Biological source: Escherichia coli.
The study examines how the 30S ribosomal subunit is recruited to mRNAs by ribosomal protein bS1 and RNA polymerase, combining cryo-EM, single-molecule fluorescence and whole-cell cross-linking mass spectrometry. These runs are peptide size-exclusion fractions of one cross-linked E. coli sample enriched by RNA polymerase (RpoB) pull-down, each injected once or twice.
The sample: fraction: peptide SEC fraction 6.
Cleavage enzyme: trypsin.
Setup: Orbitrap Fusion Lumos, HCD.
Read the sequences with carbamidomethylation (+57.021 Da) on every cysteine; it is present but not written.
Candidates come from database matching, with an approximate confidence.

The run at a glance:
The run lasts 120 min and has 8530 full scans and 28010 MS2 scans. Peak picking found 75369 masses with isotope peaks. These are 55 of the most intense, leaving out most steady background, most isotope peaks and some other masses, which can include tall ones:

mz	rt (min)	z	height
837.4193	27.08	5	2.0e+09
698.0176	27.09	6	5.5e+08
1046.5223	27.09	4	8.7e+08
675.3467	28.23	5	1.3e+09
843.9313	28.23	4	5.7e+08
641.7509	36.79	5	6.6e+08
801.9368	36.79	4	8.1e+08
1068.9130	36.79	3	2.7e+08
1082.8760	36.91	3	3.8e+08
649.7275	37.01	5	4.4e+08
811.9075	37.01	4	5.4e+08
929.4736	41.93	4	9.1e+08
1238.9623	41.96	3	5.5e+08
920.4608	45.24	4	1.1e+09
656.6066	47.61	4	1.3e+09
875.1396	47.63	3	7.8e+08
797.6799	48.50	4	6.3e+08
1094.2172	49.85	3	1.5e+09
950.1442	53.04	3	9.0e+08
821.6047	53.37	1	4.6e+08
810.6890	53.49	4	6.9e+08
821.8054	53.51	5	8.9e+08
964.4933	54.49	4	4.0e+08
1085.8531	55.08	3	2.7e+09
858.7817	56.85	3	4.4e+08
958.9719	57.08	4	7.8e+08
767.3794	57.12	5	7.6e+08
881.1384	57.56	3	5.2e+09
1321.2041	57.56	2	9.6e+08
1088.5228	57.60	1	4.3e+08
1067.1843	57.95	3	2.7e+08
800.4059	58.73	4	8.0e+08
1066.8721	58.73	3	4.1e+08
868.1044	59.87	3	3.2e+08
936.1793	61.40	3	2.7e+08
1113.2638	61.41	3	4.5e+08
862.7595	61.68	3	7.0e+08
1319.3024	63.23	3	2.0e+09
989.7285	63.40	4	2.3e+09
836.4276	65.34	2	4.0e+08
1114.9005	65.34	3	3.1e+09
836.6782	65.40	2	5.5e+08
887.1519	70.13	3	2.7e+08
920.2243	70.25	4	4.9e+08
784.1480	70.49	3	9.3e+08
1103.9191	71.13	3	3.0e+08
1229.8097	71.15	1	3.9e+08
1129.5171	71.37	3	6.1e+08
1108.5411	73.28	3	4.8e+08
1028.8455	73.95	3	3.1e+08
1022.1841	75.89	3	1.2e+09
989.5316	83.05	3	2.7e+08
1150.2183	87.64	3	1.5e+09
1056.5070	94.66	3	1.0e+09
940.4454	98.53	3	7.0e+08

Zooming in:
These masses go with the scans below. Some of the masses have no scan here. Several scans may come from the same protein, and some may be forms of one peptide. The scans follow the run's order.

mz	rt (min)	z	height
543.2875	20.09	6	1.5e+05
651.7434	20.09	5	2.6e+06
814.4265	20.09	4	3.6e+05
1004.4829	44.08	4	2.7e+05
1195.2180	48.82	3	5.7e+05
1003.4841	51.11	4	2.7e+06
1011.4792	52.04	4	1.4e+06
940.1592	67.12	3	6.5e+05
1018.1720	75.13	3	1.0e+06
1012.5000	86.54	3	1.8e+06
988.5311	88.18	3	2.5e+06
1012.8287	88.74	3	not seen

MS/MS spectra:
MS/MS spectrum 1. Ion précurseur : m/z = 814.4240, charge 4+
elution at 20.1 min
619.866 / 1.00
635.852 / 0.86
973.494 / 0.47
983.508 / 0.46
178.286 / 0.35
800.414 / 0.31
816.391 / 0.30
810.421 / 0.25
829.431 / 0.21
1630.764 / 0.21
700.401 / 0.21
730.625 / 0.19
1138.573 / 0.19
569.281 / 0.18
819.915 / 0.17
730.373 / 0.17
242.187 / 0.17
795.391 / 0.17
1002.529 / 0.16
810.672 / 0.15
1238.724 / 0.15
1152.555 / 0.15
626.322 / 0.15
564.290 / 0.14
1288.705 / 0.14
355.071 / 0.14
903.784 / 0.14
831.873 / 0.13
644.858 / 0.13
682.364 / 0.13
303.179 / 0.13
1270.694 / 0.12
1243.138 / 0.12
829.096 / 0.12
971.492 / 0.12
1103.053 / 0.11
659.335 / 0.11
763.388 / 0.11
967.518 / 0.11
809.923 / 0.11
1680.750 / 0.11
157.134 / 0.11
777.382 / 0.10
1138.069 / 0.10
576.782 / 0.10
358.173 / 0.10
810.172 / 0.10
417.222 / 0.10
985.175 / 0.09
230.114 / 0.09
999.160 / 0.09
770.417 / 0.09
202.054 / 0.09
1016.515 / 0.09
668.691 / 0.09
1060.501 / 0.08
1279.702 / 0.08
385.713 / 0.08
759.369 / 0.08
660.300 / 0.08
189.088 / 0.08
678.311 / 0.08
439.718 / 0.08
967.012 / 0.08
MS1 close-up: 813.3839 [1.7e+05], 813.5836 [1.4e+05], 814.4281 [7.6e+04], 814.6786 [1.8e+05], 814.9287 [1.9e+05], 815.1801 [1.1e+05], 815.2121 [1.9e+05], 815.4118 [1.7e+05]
Annotation:
* 303.179 = y2
* 385.713 = b7 2+
* 569.281 = y4
* 626.322 = y10 2+
* 659.335 = y17 3+
* 668.691 = b19 3+
* 682.364 = y5
* 770.417 = b7
* 809.923 = precursor-H2O 4+
* 810.172 = precursor-NH3 4+
* 810.421 = precursor-NH3 4+ isotope
* 810.672 = precursor-NH3 4+ 2nd isotope
* 829.096 = y22 3+
* 829.431 = y22 3+ isotope
* 967.012 = b18 2+
* 967.518 = b18 2+ isotope
* 1002.529 = b19 2+
* 1138.069 = y20 2+
* 1138.573 = y20 2+ isotope
* 1243.138 = y22 2+
* 1279.702 = b12
Peptide candidates:
1. RADEGKLPLALDSRPPSEAPEETLLHEQR: 90%
Protein: Probable pyruvate-flavodoxin oxidoreductase (ydbK, P52647)

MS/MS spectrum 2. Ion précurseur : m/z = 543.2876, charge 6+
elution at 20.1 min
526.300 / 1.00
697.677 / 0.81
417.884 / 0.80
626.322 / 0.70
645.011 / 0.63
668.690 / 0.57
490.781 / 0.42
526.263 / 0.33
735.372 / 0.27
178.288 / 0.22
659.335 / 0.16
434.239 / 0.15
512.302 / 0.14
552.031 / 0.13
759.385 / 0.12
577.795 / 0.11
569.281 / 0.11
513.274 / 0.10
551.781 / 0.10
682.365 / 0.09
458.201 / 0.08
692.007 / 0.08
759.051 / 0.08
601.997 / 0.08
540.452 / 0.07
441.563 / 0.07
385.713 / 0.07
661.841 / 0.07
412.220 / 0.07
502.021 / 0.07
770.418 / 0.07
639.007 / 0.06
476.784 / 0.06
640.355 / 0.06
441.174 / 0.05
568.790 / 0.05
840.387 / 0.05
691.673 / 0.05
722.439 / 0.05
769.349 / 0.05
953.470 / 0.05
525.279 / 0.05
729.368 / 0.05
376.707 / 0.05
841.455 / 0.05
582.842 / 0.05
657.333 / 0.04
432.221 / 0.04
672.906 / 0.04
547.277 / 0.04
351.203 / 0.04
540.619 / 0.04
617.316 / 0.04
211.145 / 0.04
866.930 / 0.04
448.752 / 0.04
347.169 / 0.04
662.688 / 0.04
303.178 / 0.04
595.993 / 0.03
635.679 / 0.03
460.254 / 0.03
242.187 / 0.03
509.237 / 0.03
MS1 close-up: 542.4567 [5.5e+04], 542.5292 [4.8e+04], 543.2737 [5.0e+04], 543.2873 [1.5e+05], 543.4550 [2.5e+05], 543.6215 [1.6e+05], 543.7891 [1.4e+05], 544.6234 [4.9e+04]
Same neutral mass as scan 1, at another charge and at about the same time. Shared peaks include scan 1's b7, b7 2+, b19 3+, y2, y4, y5, y10 2+ and y17 3+.
Annotation:
* 211.145 = LP internal
* 242.187 = KL internal
* 303.178 = y2
* 351.203 = b10 3+
* 376.707 = b7-H2O 2+
* 385.713 = b7 2+
* 417.884 = y10 3+
* 432.221 = y3
* 434.239 = b8 2+
* 441.563 = y11 3+
* 448.752 = y7 2+
* 490.781 = b9 2+
* 513.274 = y8 2+
* 526.300 = b10 2+
* 540.452 = precursor-NH3 6+
* 540.619 = precursor-NH3 6+ isotope
* 568.790 = y9-H2O 2+
* 569.281 = y4
* 577.795 = y9 2+
* 582.842 = b11 2+
* 601.997 = b17 3+
* 617.316 = y10-H2O 2+
* 626.322 = y10 2+
* 640.355 = b12 2+
* 645.011 = b18 3+
* 657.333 = b6
* 659.335 = y17 3+
* 661.841 = y11 2+
* 668.690 = b19 3+
* 682.365 = y5
* 697.677 = y18 3+
* 735.372 = y19 3+
* 759.051 = y20 3+
* 759.385 = y20 3+ isotope
* 770.418 = b7
* 866.930 = y15 2+
Peptide candidates:
1. RADEGKLPLALDSRPPSEAPEETLLHEQR: 99%
Protein: Probable pyruvate-flavodoxin oxidoreductase (ydbK, P52647)

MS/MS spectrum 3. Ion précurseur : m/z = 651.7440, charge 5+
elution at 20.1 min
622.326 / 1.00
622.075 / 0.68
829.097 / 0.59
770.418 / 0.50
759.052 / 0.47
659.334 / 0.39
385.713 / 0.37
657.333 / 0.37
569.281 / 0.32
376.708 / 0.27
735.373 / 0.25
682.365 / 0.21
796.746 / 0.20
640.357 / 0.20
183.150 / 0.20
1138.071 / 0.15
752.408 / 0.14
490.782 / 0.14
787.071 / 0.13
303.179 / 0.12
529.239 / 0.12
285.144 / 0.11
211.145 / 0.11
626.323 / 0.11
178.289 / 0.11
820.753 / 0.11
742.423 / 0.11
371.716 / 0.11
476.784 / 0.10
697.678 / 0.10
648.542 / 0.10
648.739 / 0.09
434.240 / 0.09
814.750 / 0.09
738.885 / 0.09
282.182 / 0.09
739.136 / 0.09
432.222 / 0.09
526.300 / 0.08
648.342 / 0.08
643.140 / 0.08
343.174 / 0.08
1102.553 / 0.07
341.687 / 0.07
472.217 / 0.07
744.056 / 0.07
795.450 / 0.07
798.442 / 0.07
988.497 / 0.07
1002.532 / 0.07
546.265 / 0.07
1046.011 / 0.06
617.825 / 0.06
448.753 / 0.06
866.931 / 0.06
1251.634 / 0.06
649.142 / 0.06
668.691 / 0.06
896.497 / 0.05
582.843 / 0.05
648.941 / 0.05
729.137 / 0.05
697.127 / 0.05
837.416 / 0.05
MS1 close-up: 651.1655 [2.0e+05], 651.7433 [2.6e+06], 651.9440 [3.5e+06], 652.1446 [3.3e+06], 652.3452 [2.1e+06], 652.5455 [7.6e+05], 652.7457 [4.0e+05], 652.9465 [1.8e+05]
Same neutral mass as scan 2, in a different charge state and at about the same time. Shared peaks include scan 2's y5, y7 2+, y10 2+, y15 2+, y17 3+, y18 3+, y19 3+ and y20 3+.
Annotation:
* 183.150 = LP-CO internal
* 211.145 = LP internal
* 282.182 = PLA internal
* 285.144 = y4 2+
* 303.179 = y2
* 341.687 = y5 2+
* 343.174 = b3
* 376.708 = b7-H2O 2+
* 385.713 = b7 2+
* 432.222 = y3
* 434.240 = b8 2+
* 448.753 = y7 2+
* 472.217 = b4
* 490.782 = b9 2+
* 526.300 = b10 2+
* 529.239 = b5
* 569.281 = y4
* 582.843 = b11 2+
* 626.323 = y10 2+
* 640.357 = b12 2+
* 648.342 = precursor-NH3 5+
* 648.542 = precursor-NH3 5+ isotope
* 648.739 = precursor-NH3 5+ 2nd isotope
* 648.941 = precursor-NH3 5+ 3rd isotope
* 657.333 = b6
* 659.334 = y17 3+
* 668.691 = b19 3+
* 682.365 = y5
* 697.678 = y18 3+
* 735.373 = y19 3+
* 742.423 = a7
* 744.056 = b21 3+
* 752.408 = b7-H2O
* 759.052 = y20 3+
* 770.418 = b7
* 787.071 = b22 3+
* 795.450 = y6
* 796.746 = y21 3+
* 820.753 = b23 3+
* 829.097 = y22 3+
* 866.931 = y15 2+
* 896.497 = y7
* 988.497 = y17 2+
* 1002.532 = b19 2+
* 1046.011 = y18 2+
* 1102.553 = y19 2+
* 1138.071 = y20 2+
* 1251.634 = y10
Peptide candidates:
1. RADEGKLPLALDSRPPSEAPEETLLHEQR: 99%
Protein: Probable pyruvate-flavodoxin oxidoreductase (ydbK, P52647)

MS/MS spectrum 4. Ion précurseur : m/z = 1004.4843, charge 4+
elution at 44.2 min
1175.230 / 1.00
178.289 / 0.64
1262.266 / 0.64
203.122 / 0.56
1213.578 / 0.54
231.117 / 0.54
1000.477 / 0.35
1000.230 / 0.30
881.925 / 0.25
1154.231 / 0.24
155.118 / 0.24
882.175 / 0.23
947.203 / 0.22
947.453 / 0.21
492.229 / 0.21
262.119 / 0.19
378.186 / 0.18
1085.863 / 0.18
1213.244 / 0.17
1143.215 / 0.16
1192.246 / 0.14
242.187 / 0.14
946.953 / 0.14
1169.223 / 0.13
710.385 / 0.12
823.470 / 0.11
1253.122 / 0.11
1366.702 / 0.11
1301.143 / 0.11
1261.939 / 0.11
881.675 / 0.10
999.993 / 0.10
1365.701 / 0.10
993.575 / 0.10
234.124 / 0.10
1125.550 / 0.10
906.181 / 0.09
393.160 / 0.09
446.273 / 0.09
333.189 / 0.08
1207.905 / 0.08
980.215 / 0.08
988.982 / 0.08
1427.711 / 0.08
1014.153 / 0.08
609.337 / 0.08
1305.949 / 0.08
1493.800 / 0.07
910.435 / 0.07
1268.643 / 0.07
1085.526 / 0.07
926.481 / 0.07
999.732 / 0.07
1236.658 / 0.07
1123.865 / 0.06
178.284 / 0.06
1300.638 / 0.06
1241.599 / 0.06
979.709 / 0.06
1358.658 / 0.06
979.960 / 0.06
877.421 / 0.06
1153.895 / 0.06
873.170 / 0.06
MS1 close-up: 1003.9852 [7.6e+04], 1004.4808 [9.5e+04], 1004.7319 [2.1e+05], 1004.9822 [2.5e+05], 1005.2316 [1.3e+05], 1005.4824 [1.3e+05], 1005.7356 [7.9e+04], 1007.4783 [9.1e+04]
Annotation:
* 203.122 = a2
* 231.117 = b2
* 234.124 = FN-CO internal
* 262.119 = FN internal
* 333.189 = y3
* 378.186 = b3
* 393.160 = MFN internal
* 446.273 = y4
* 492.229 = b4
* 609.337 = y5
* 710.385 = y6
* 823.470 = y7
* 946.953 = y33 4+
* 947.203 = y33 4+ isotope
* 947.453 = y33 4+ 2nd isotope
* 979.709 = y34 4+
* 979.960 = y34 4+ isotope
* 980.215 = y34 4+ 2nd isotope
* 993.575 = y9
* 1000.230 = precursor-NH3 4+
* 1000.477 = precursor-NH3 4+ isotope
* 1014.153 = y26 3+
* 1085.526 = y28 3+
* 1085.863 = y28 3+ isotope
* 1123.865 = y29 3+
* 1175.230 = y31 3+
* 1213.244 = y32 3+
* 1213.578 = y32 3+ isotope
* 1236.658 = y11
* 1262.266 = y33 3+
* 1268.643 = y22-CH4SO 2+
* 1300.638 = y22 2+
* 1301.143 = y22 2+ isotope
* 1305.949 = y34 3+
* 1365.701 = y12
* 1366.702 = y12 isotope
* 1493.800 = y13
Peptide candidates:
1. VMFNPGDTITSHDGW[+3.9949]QM[+15.9949]QVEEVKEENGLLTYIGTR: 70%
2. something else: 30%
Protein: RNA polymerase-associated protein RapA (rapA, P60241), if the peptide is right

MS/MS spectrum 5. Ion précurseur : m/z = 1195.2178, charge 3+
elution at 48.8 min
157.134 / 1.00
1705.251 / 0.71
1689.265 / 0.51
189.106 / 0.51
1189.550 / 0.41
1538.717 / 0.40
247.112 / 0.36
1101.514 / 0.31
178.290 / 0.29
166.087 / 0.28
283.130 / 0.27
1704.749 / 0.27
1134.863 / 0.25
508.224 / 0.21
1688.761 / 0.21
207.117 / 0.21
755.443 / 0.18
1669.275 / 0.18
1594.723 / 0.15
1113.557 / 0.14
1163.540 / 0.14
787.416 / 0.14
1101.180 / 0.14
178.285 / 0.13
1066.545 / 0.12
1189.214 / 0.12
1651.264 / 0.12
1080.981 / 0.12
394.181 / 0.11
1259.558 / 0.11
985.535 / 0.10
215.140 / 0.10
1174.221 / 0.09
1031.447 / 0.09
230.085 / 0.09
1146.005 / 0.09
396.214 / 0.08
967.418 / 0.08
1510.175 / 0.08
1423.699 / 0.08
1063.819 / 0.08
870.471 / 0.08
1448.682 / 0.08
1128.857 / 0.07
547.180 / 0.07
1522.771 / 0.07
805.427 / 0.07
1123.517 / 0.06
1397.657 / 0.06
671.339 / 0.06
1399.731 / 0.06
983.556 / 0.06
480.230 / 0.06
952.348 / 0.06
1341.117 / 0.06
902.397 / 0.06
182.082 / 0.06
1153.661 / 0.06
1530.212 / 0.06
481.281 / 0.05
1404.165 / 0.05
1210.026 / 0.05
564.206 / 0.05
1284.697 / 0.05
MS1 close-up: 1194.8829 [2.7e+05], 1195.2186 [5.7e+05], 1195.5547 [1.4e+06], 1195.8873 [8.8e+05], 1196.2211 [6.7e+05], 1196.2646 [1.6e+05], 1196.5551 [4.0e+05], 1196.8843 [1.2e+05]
Annotation:
* 182.082 = y1
* 247.112 = b2
* 283.130 = y2
* 394.181 = b3
* 396.214 = y3
* 480.230 = a4
* 508.224 = b4
* 967.418 = b17 2+
* 1031.447 = b18 2+
* 1066.545 = y9
* 1080.981 = b19 2+
* 1189.214 = precursor-H2O 3+
* 1189.550 = precursor-NH3 3+
* 1210.026 = b21 2+
* 1259.558 = b22 2+
* 1404.165 = y24 2+
* 1423.699 = y12
* 1522.771 = y13
* 1530.212 = y27-NH3 2+
* 1538.717 = y27 2+
* 1594.723 = b28 2+
* 1651.264 = b29 2+
* 1669.275 = y29 2+
Peptide candidates:
1. VM[+15.9949]FNPGDTITSHDGWQMQVEEVKEENGLLTY: 90%
Protein: RNA polymerase-associated protein RapA (rapA, P60241)

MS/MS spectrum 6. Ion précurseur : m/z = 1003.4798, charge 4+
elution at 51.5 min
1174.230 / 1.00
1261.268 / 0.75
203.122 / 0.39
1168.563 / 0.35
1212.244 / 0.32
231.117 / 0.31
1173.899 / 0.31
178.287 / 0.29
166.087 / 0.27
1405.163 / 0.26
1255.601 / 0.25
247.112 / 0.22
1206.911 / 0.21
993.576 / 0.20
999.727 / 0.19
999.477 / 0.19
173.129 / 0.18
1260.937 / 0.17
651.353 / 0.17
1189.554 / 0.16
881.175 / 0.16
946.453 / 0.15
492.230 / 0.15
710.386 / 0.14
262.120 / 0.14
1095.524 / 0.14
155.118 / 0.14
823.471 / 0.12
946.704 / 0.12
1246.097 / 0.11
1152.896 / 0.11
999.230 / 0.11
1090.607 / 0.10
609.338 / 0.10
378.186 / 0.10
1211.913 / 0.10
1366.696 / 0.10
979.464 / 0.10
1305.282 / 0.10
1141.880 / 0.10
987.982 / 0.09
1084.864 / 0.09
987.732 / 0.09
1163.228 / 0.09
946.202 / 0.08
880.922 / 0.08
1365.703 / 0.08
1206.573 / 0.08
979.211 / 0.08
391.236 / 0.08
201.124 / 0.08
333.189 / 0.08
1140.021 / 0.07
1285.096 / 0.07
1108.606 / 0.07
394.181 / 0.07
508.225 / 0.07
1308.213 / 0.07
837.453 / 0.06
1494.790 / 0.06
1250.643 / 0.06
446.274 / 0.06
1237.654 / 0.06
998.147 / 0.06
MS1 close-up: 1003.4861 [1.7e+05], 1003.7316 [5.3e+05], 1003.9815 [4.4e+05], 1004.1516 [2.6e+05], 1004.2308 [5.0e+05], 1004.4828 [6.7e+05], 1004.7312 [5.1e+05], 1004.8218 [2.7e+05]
Against scan 5, this peptide measures about 427.26 Da heavier. Shifted by that mass: that scan's y1 to 609.338 (y5 here), y2 to 710.386 (y6 here), y3 to 823.471 (y7 here).
Annotation:
* 203.122 = a2
* 231.117 = b2
* 333.189 = y3
* 378.186 = b3
* 446.274 = y4
* 492.230 = b4
* 609.338 = y5
* 710.386 = y6
* 823.471 = y7
* 993.576 = y9
* 999.230 = precursor-NH3 4+
* 999.477 = precursor-NH3 4+ isotope
* 999.727 = precursor-NH3 4+ 2nd isotope
* 1173.899 = y31 3+
* 1174.230 = y31 3+ isotope
* 1211.913 = y32 3+
* 1212.244 = y32 3+ isotope
* 1260.937 = y33 3+
* 1261.268 = y33 3+ isotope
* 1365.703 = y12
* 1366.696 = y12 isotope
Peptide candidates:
1. VMFNPGDTITSHDGWQM[+15.9949]QVEEVKEENGLLTYIGTR: 55%
2. VM[+15.9949]FNPGDTITSHDGWQMQVEEVKEENGLLTYIGTR: 35%
Positional isomers that this scan does not fully resolve.
Protein: RNA polymerase-associated protein RapA (rapA, P60241)

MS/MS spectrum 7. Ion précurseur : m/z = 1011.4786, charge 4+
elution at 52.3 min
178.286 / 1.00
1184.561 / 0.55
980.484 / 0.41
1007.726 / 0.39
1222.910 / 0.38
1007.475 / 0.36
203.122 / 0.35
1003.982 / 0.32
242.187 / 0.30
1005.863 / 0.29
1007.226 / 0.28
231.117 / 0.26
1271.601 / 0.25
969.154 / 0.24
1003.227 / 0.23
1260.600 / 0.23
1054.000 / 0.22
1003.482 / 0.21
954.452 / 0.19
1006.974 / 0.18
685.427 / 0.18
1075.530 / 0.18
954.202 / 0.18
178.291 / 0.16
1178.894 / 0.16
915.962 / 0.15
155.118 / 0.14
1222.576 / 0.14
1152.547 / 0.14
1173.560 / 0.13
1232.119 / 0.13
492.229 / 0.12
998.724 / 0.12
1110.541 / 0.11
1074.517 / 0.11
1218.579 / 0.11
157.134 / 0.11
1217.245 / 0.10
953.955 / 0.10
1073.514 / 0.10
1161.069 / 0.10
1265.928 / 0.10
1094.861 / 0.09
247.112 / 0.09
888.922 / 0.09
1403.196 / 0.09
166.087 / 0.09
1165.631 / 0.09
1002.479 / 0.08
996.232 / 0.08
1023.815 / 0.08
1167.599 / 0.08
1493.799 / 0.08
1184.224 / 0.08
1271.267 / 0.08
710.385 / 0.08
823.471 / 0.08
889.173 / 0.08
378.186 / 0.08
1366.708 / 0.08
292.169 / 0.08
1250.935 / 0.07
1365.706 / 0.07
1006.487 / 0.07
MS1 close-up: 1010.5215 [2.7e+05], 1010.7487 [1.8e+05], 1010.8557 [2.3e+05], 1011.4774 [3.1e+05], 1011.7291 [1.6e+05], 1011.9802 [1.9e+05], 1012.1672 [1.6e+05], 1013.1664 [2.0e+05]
Annotation:
* 203.122 = a2
* 231.117 = b2
* 378.186 = b3
* 492.229 = b4
* 710.385 = y6
* 823.471 = y7
* 953.955 = y33 4+
* 954.202 = y33 4+ isotope
* 954.452 = y33 4+ 2nd isotope
* 1006.974 = precursor-H2O 4+
* 1007.226 = precursor-NH3 4+
* 1007.475 = precursor-NH3 4+ isotope
* 1007.726 = precursor-NH3 4+ 2nd isotope
* 1094.861 = y28 3+
* 1184.561 = y31 3+
* 1222.576 = y32 3+
* 1222.910 = y32 3+ isotope
* 1271.601 = y33 3+
* 1365.706 = y12
* 1366.708 = y12 isotope
* 1493.799 = y13
Peptide candidates:
1. VMFNPGDTITSHDGW[+31.9898]QM[+15.9949]QVEEVKEENGLLTYIGTR: 25%
2. VMFNP[+15.9949]GDTITSHDGW[+31.9898]QMQVEEVKEENGLLTYIGTR: 5%
3. something else: 70%
Positional isomers that this scan does not fully resolve.
Protein: RNA polymerase-associated protein RapA (rapA, P60241), if the peptide is right

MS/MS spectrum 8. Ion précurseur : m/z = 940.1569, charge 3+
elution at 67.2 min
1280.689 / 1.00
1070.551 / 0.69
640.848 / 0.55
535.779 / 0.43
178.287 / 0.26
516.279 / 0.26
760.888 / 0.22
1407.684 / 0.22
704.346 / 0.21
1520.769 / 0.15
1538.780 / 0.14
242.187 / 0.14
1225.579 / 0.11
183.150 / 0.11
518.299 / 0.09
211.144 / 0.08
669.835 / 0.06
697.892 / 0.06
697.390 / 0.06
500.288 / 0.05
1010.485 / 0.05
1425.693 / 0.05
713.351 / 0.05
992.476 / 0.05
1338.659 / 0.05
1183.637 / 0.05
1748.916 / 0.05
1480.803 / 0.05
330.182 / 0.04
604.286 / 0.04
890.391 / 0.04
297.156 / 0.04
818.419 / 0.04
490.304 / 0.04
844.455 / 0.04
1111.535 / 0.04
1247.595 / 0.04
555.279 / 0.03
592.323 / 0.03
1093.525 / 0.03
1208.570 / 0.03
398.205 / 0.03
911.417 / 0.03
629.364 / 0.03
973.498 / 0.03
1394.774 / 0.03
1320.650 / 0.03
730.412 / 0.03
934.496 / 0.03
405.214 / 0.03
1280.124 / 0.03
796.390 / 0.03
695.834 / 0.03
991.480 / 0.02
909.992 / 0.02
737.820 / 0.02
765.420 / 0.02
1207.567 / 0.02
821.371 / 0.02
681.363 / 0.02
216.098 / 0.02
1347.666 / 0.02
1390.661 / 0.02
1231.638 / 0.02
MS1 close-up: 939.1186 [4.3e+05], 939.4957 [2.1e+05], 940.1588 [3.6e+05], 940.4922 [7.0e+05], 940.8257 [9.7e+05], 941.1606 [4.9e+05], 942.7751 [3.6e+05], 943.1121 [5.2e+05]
Annotation:
* 183.150 = LP-CO internal
* 211.144 = LP internal
* 216.098 = TN internal
* 330.182 = b3-H2O
* 405.214 = b4
* 490.304 = a5
* 500.288 = b5-H2O
* 516.279 = y5
* 518.299 = b5
* 535.779 = y10 2+
* 555.279 = PENTL internal
* 592.323 = y11 2+
* 629.364 = y6
* 640.848 = y12 2+
* 681.363 = b6
* 697.390 = y13 2+
* 697.892 = y13 2+ isotope
* 730.412 = y7
* 796.390 = b7
* 844.455 = y8
* 911.417 = b8
* 973.498 = y9
* 992.476 = b9-H2O
* 1010.485 = b9
* 1070.551 = y10
* 1093.525 = b10-H2O
* 1111.535 = b10
* 1183.637 = y11
* 1207.567 = b11-H2O
* 1208.570 = b11-H2O isotope
* 1225.579 = b11
* 1280.689 = y12
* 1320.650 = b12-H2O
* 1338.659 = b12
* 1407.684 = b13-H2O
* 1425.693 = b13
* 1480.803 = y14
* 1520.769 = b14-H2O
* 1538.780 = b14
* 1748.916 = b16
Peptide candidates:
1. FTVGIYDDVTNLSLPLPENTLPNSAK: 99%
Protein: Probable pyruvate-flavodoxin oxidoreductase (ydbK, P52647)

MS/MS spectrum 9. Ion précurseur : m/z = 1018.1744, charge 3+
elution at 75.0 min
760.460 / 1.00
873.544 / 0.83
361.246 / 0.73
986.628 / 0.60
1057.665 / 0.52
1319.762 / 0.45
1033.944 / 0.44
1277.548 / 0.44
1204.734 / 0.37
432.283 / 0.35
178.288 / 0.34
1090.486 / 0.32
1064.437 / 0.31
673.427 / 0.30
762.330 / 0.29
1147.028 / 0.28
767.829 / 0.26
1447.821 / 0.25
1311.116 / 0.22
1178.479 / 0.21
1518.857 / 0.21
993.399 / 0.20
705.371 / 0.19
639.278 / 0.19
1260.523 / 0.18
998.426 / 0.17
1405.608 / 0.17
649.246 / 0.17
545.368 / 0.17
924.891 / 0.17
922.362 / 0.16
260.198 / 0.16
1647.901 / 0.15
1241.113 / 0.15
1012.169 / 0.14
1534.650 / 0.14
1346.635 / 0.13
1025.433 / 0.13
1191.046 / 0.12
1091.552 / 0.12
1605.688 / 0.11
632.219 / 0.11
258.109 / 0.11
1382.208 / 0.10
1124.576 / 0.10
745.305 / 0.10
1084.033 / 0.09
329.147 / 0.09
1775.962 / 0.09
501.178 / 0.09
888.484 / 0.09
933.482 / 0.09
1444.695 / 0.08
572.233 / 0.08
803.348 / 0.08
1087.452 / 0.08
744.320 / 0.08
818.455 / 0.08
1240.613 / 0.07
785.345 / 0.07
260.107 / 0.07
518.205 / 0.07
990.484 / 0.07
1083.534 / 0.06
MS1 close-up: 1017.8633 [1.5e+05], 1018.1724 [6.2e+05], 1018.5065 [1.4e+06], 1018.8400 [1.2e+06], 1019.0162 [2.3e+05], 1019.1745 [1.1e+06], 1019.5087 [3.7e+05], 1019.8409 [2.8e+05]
Annotation:
* 258.109 = QE internal
* 260.198 = y2
* 329.147 = QEA internal
* 361.246 = y3
* 432.283 = y4
* 501.178 = b5-NH3
* 518.205 = b5
* 545.368 = y5
* 632.219 = b6-NH3
* 649.246 = b6
* 673.427 = y6
* 744.320 = b7-H2O
* 745.305 = b7-NH3
* 760.460 = y7
* 762.330 = b7
* 873.544 = y8
* 888.484 = y16 2+
* 922.362 = b8
* 986.628 = y9
* 993.399 = b9
* 1012.169 = precursor-H2O 3+
* 1057.665 = y10
* 1064.437 = b10
* 1178.479 = b11
* 1204.734 = y11
* 1260.523 = b12-NH3
* 1277.548 = b12
* 1319.762 = y12
* 1405.608 = b13
* 1447.821 = y13
* 1518.857 = y14
* 1534.650 = b14
* 1605.688 = b15
* 1647.901 = y15
* 1775.962 = y16
Peptide candidates:
1. QTGCAMLCAANVQEAQDFALISQIATLK: 99%
Protein: Probable pyruvate-flavodoxin oxidoreductase (ydbK, P52647)

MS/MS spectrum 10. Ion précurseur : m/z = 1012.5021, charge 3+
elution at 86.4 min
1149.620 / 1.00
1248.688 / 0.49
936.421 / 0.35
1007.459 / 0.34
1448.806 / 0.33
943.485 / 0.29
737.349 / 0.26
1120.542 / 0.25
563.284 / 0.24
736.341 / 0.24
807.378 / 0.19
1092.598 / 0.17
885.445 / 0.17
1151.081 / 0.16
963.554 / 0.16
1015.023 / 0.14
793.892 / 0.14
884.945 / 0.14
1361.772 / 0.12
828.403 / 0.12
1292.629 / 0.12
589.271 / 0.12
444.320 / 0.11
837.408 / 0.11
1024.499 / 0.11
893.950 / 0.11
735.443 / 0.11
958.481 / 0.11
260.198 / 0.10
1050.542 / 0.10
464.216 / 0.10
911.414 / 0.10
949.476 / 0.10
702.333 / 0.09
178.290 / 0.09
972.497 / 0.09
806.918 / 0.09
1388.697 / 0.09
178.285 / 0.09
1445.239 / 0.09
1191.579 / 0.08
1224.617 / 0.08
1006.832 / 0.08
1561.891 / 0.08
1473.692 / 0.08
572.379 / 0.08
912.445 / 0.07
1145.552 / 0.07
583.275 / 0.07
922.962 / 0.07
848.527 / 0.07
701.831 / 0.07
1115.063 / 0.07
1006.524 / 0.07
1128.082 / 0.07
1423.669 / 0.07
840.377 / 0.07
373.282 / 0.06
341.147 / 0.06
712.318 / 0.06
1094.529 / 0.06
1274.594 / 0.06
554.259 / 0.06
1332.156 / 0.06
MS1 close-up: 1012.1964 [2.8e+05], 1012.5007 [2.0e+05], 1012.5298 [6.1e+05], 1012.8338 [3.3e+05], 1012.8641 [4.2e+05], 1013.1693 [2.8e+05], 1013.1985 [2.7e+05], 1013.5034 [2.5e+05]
Annotation:
* 554.259 = PGAQAE internal
* 589.271 = y5
* 736.341 = y6
* 806.918 = b15 2+
* 807.378 = y7
* 912.445 = b9
* 922.962 = b17 2+
* 936.421 = y8
* 949.476 = b18-H2O 2+
* 958.481 = b18 2+
* 1006.832 = precursor-NH3 3+
* 1007.459 = y9
* 1015.023 = b19 2+
* 1050.542 = b20 2+
* 1115.063 = b21 2+
* 1120.542 = y10
* 1191.579 = y11
* 1292.629 = y12
* 1423.669 = y13
Peptide candidates:
1. TKEPGAQAEPLYLDVMTALAEAFNNGER: 90%
Protein: Probable pyruvate-flavodoxin oxidoreductase (ydbK, P52647)
Likely interfering peptide: YGDKVPENLEEQAISLVGEDLYQALIK [z=3] - y2 260.198, y3 373.282, y4 444.320, b4 464.216, b5 563.284, y5 572.379, y6 735.443, y7 848.527, y8 963.554, y9 1092.598, b10 1145.552, y10 1149.620, y11 1248.688, b11 1274.594, y12 1361.772, y13 1448.806, b13 1473.692, y14 1561.891

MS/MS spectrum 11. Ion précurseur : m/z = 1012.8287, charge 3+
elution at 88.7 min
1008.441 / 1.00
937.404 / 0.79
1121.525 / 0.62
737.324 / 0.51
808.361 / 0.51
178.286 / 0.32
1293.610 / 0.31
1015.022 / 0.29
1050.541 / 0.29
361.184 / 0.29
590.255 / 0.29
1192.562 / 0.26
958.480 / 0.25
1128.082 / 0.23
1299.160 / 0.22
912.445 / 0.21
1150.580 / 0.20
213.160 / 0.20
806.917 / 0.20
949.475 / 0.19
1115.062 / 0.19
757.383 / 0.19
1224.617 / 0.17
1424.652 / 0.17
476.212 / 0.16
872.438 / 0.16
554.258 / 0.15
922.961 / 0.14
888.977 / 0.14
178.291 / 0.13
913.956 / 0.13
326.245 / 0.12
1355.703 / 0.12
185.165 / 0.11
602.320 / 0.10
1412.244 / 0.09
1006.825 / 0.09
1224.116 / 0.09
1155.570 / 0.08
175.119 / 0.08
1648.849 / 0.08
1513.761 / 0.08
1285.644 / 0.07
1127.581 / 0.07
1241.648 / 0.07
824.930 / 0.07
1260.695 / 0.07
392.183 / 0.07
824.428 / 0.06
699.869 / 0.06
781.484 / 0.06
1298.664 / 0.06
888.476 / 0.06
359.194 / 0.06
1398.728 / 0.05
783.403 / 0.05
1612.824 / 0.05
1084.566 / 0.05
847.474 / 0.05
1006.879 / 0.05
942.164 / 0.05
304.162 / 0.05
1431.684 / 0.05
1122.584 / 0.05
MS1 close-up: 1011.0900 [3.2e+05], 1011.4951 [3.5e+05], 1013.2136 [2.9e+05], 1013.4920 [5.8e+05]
Compared with scan 10, this peptide measures about 0.98 Da heavier. The peaks in common include scan 10's b9, b15 2+, b17 2+, b18 2+, b19 2+, b20 2+ and b21 2+. Shifted by that mass: scan 10's y5 to 590.255, y6 to 737.324, y7 to 808.361, y8 to 937.404, y9 to 1008.441.
Annotation:
* 175.119 = y1
* 304.162 = y2
* 359.194 = b3
* 361.184 = y3
* 392.183 = YLD internal
* 476.212 = y4
* 554.258 = PGAQAE internal
* 590.255 = y5
* 602.320 = PLYLD internal
* 699.869 = b13 2+
* 737.324 = y6
* 757.383 = b14 2+
* 783.403 = b8
* 806.917 = b15 2+
* 808.361 = y7
* 872.438 = b16 2+
* 912.445 = b9
* 913.956 = b17-H2O 2+
* 922.961 = b17 2+
* 937.404 = y8
* 949.475 = b18-H2O 2+
* 958.480 = b18 2+
* 1006.825 = precursor-H2O 3+
* 1008.441 = y9
* 1015.022 = b19 2+
* 1050.541 = b20 2+
* 1115.062 = b21 2+
* 1121.525 = y10
* 1122.584 = b11
* 1150.580 = b22 2+
* 1192.562 = y11
* 1224.116 = b23 2+
* 1224.617 = b23 2+ isotope
* 1285.644 = b12
* 1293.610 = y12
* 1398.728 = b13
* 1424.652 = y13
* 1431.684 = b27 2+
* 1513.761 = b14
* 1612.824 = b15
Peptide candidates:
1. TKEPGAQAEPLYLDVMTALAEAFNN[+0.9840]GER: 98%
Protein: Probable pyruvate-flavodoxin oxidoreductase (ydbK, P52647)

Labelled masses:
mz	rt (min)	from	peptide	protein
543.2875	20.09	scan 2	RADEGKLPLALDSRPPSEAPEETLLHEQR	ydbK
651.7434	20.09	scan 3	RADEGKLPLALDSRPPSEAPEETLLHEQR	ydbK
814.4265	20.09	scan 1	RADEGKLPLALDSRPPSEAPEETLLHEQR	ydbK
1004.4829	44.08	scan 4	VMFNPGDTITSHDGW[+3.9949]QM[+15.9949]QVEEVKEENGLLTYIGTR (uncertain)	rapA, if the peptide is right
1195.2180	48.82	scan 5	VM[+15.9949]FNPGDTITSHDGWQMQVEEVKEENGLLTY	rapA
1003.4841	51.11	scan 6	VMFNPGDTITSHDGWQM[+15.9949]QVEEVKEENGLLTYIGTR (site uncertain)	rapA
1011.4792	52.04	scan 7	VMFNPGDTITSHDGW[+31.9898]QM[+15.9949]QVEEVKEENGLLTYIGTR (only a guess)	rapA, if the peptide is right
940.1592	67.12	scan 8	FTVGIYDDVTNLSLPLPENTLPNSAK	ydbK
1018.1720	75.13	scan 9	QTGCAMLCAANVQEAQDFALISQIATLK	ydbK
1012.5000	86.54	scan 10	TKEPGAQAEPLYLDVMTALAEAFNNGER	ydbK
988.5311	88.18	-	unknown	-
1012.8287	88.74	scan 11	TKEPGAQAEPLYLDVMTALAEAFNN[+0.9840]GER	ydbK

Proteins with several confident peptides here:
- Scans 1, 2, 3, 8, 9, 10 and 11: 4 peptides of Probable pyruvate-flavodoxin oxidoreductase (ydbK, P52647). These scans cover residues 131-158, 326-353, 392-417 and 1103-1131 of its 1174 residues.
- Scans 5 and 6: 2 peptides of RNA polymerase-associated protein RapA (rapA, P60241). These scans cover residues 53-87 of its 968 residues. Scans 4 and 7 may belong here too.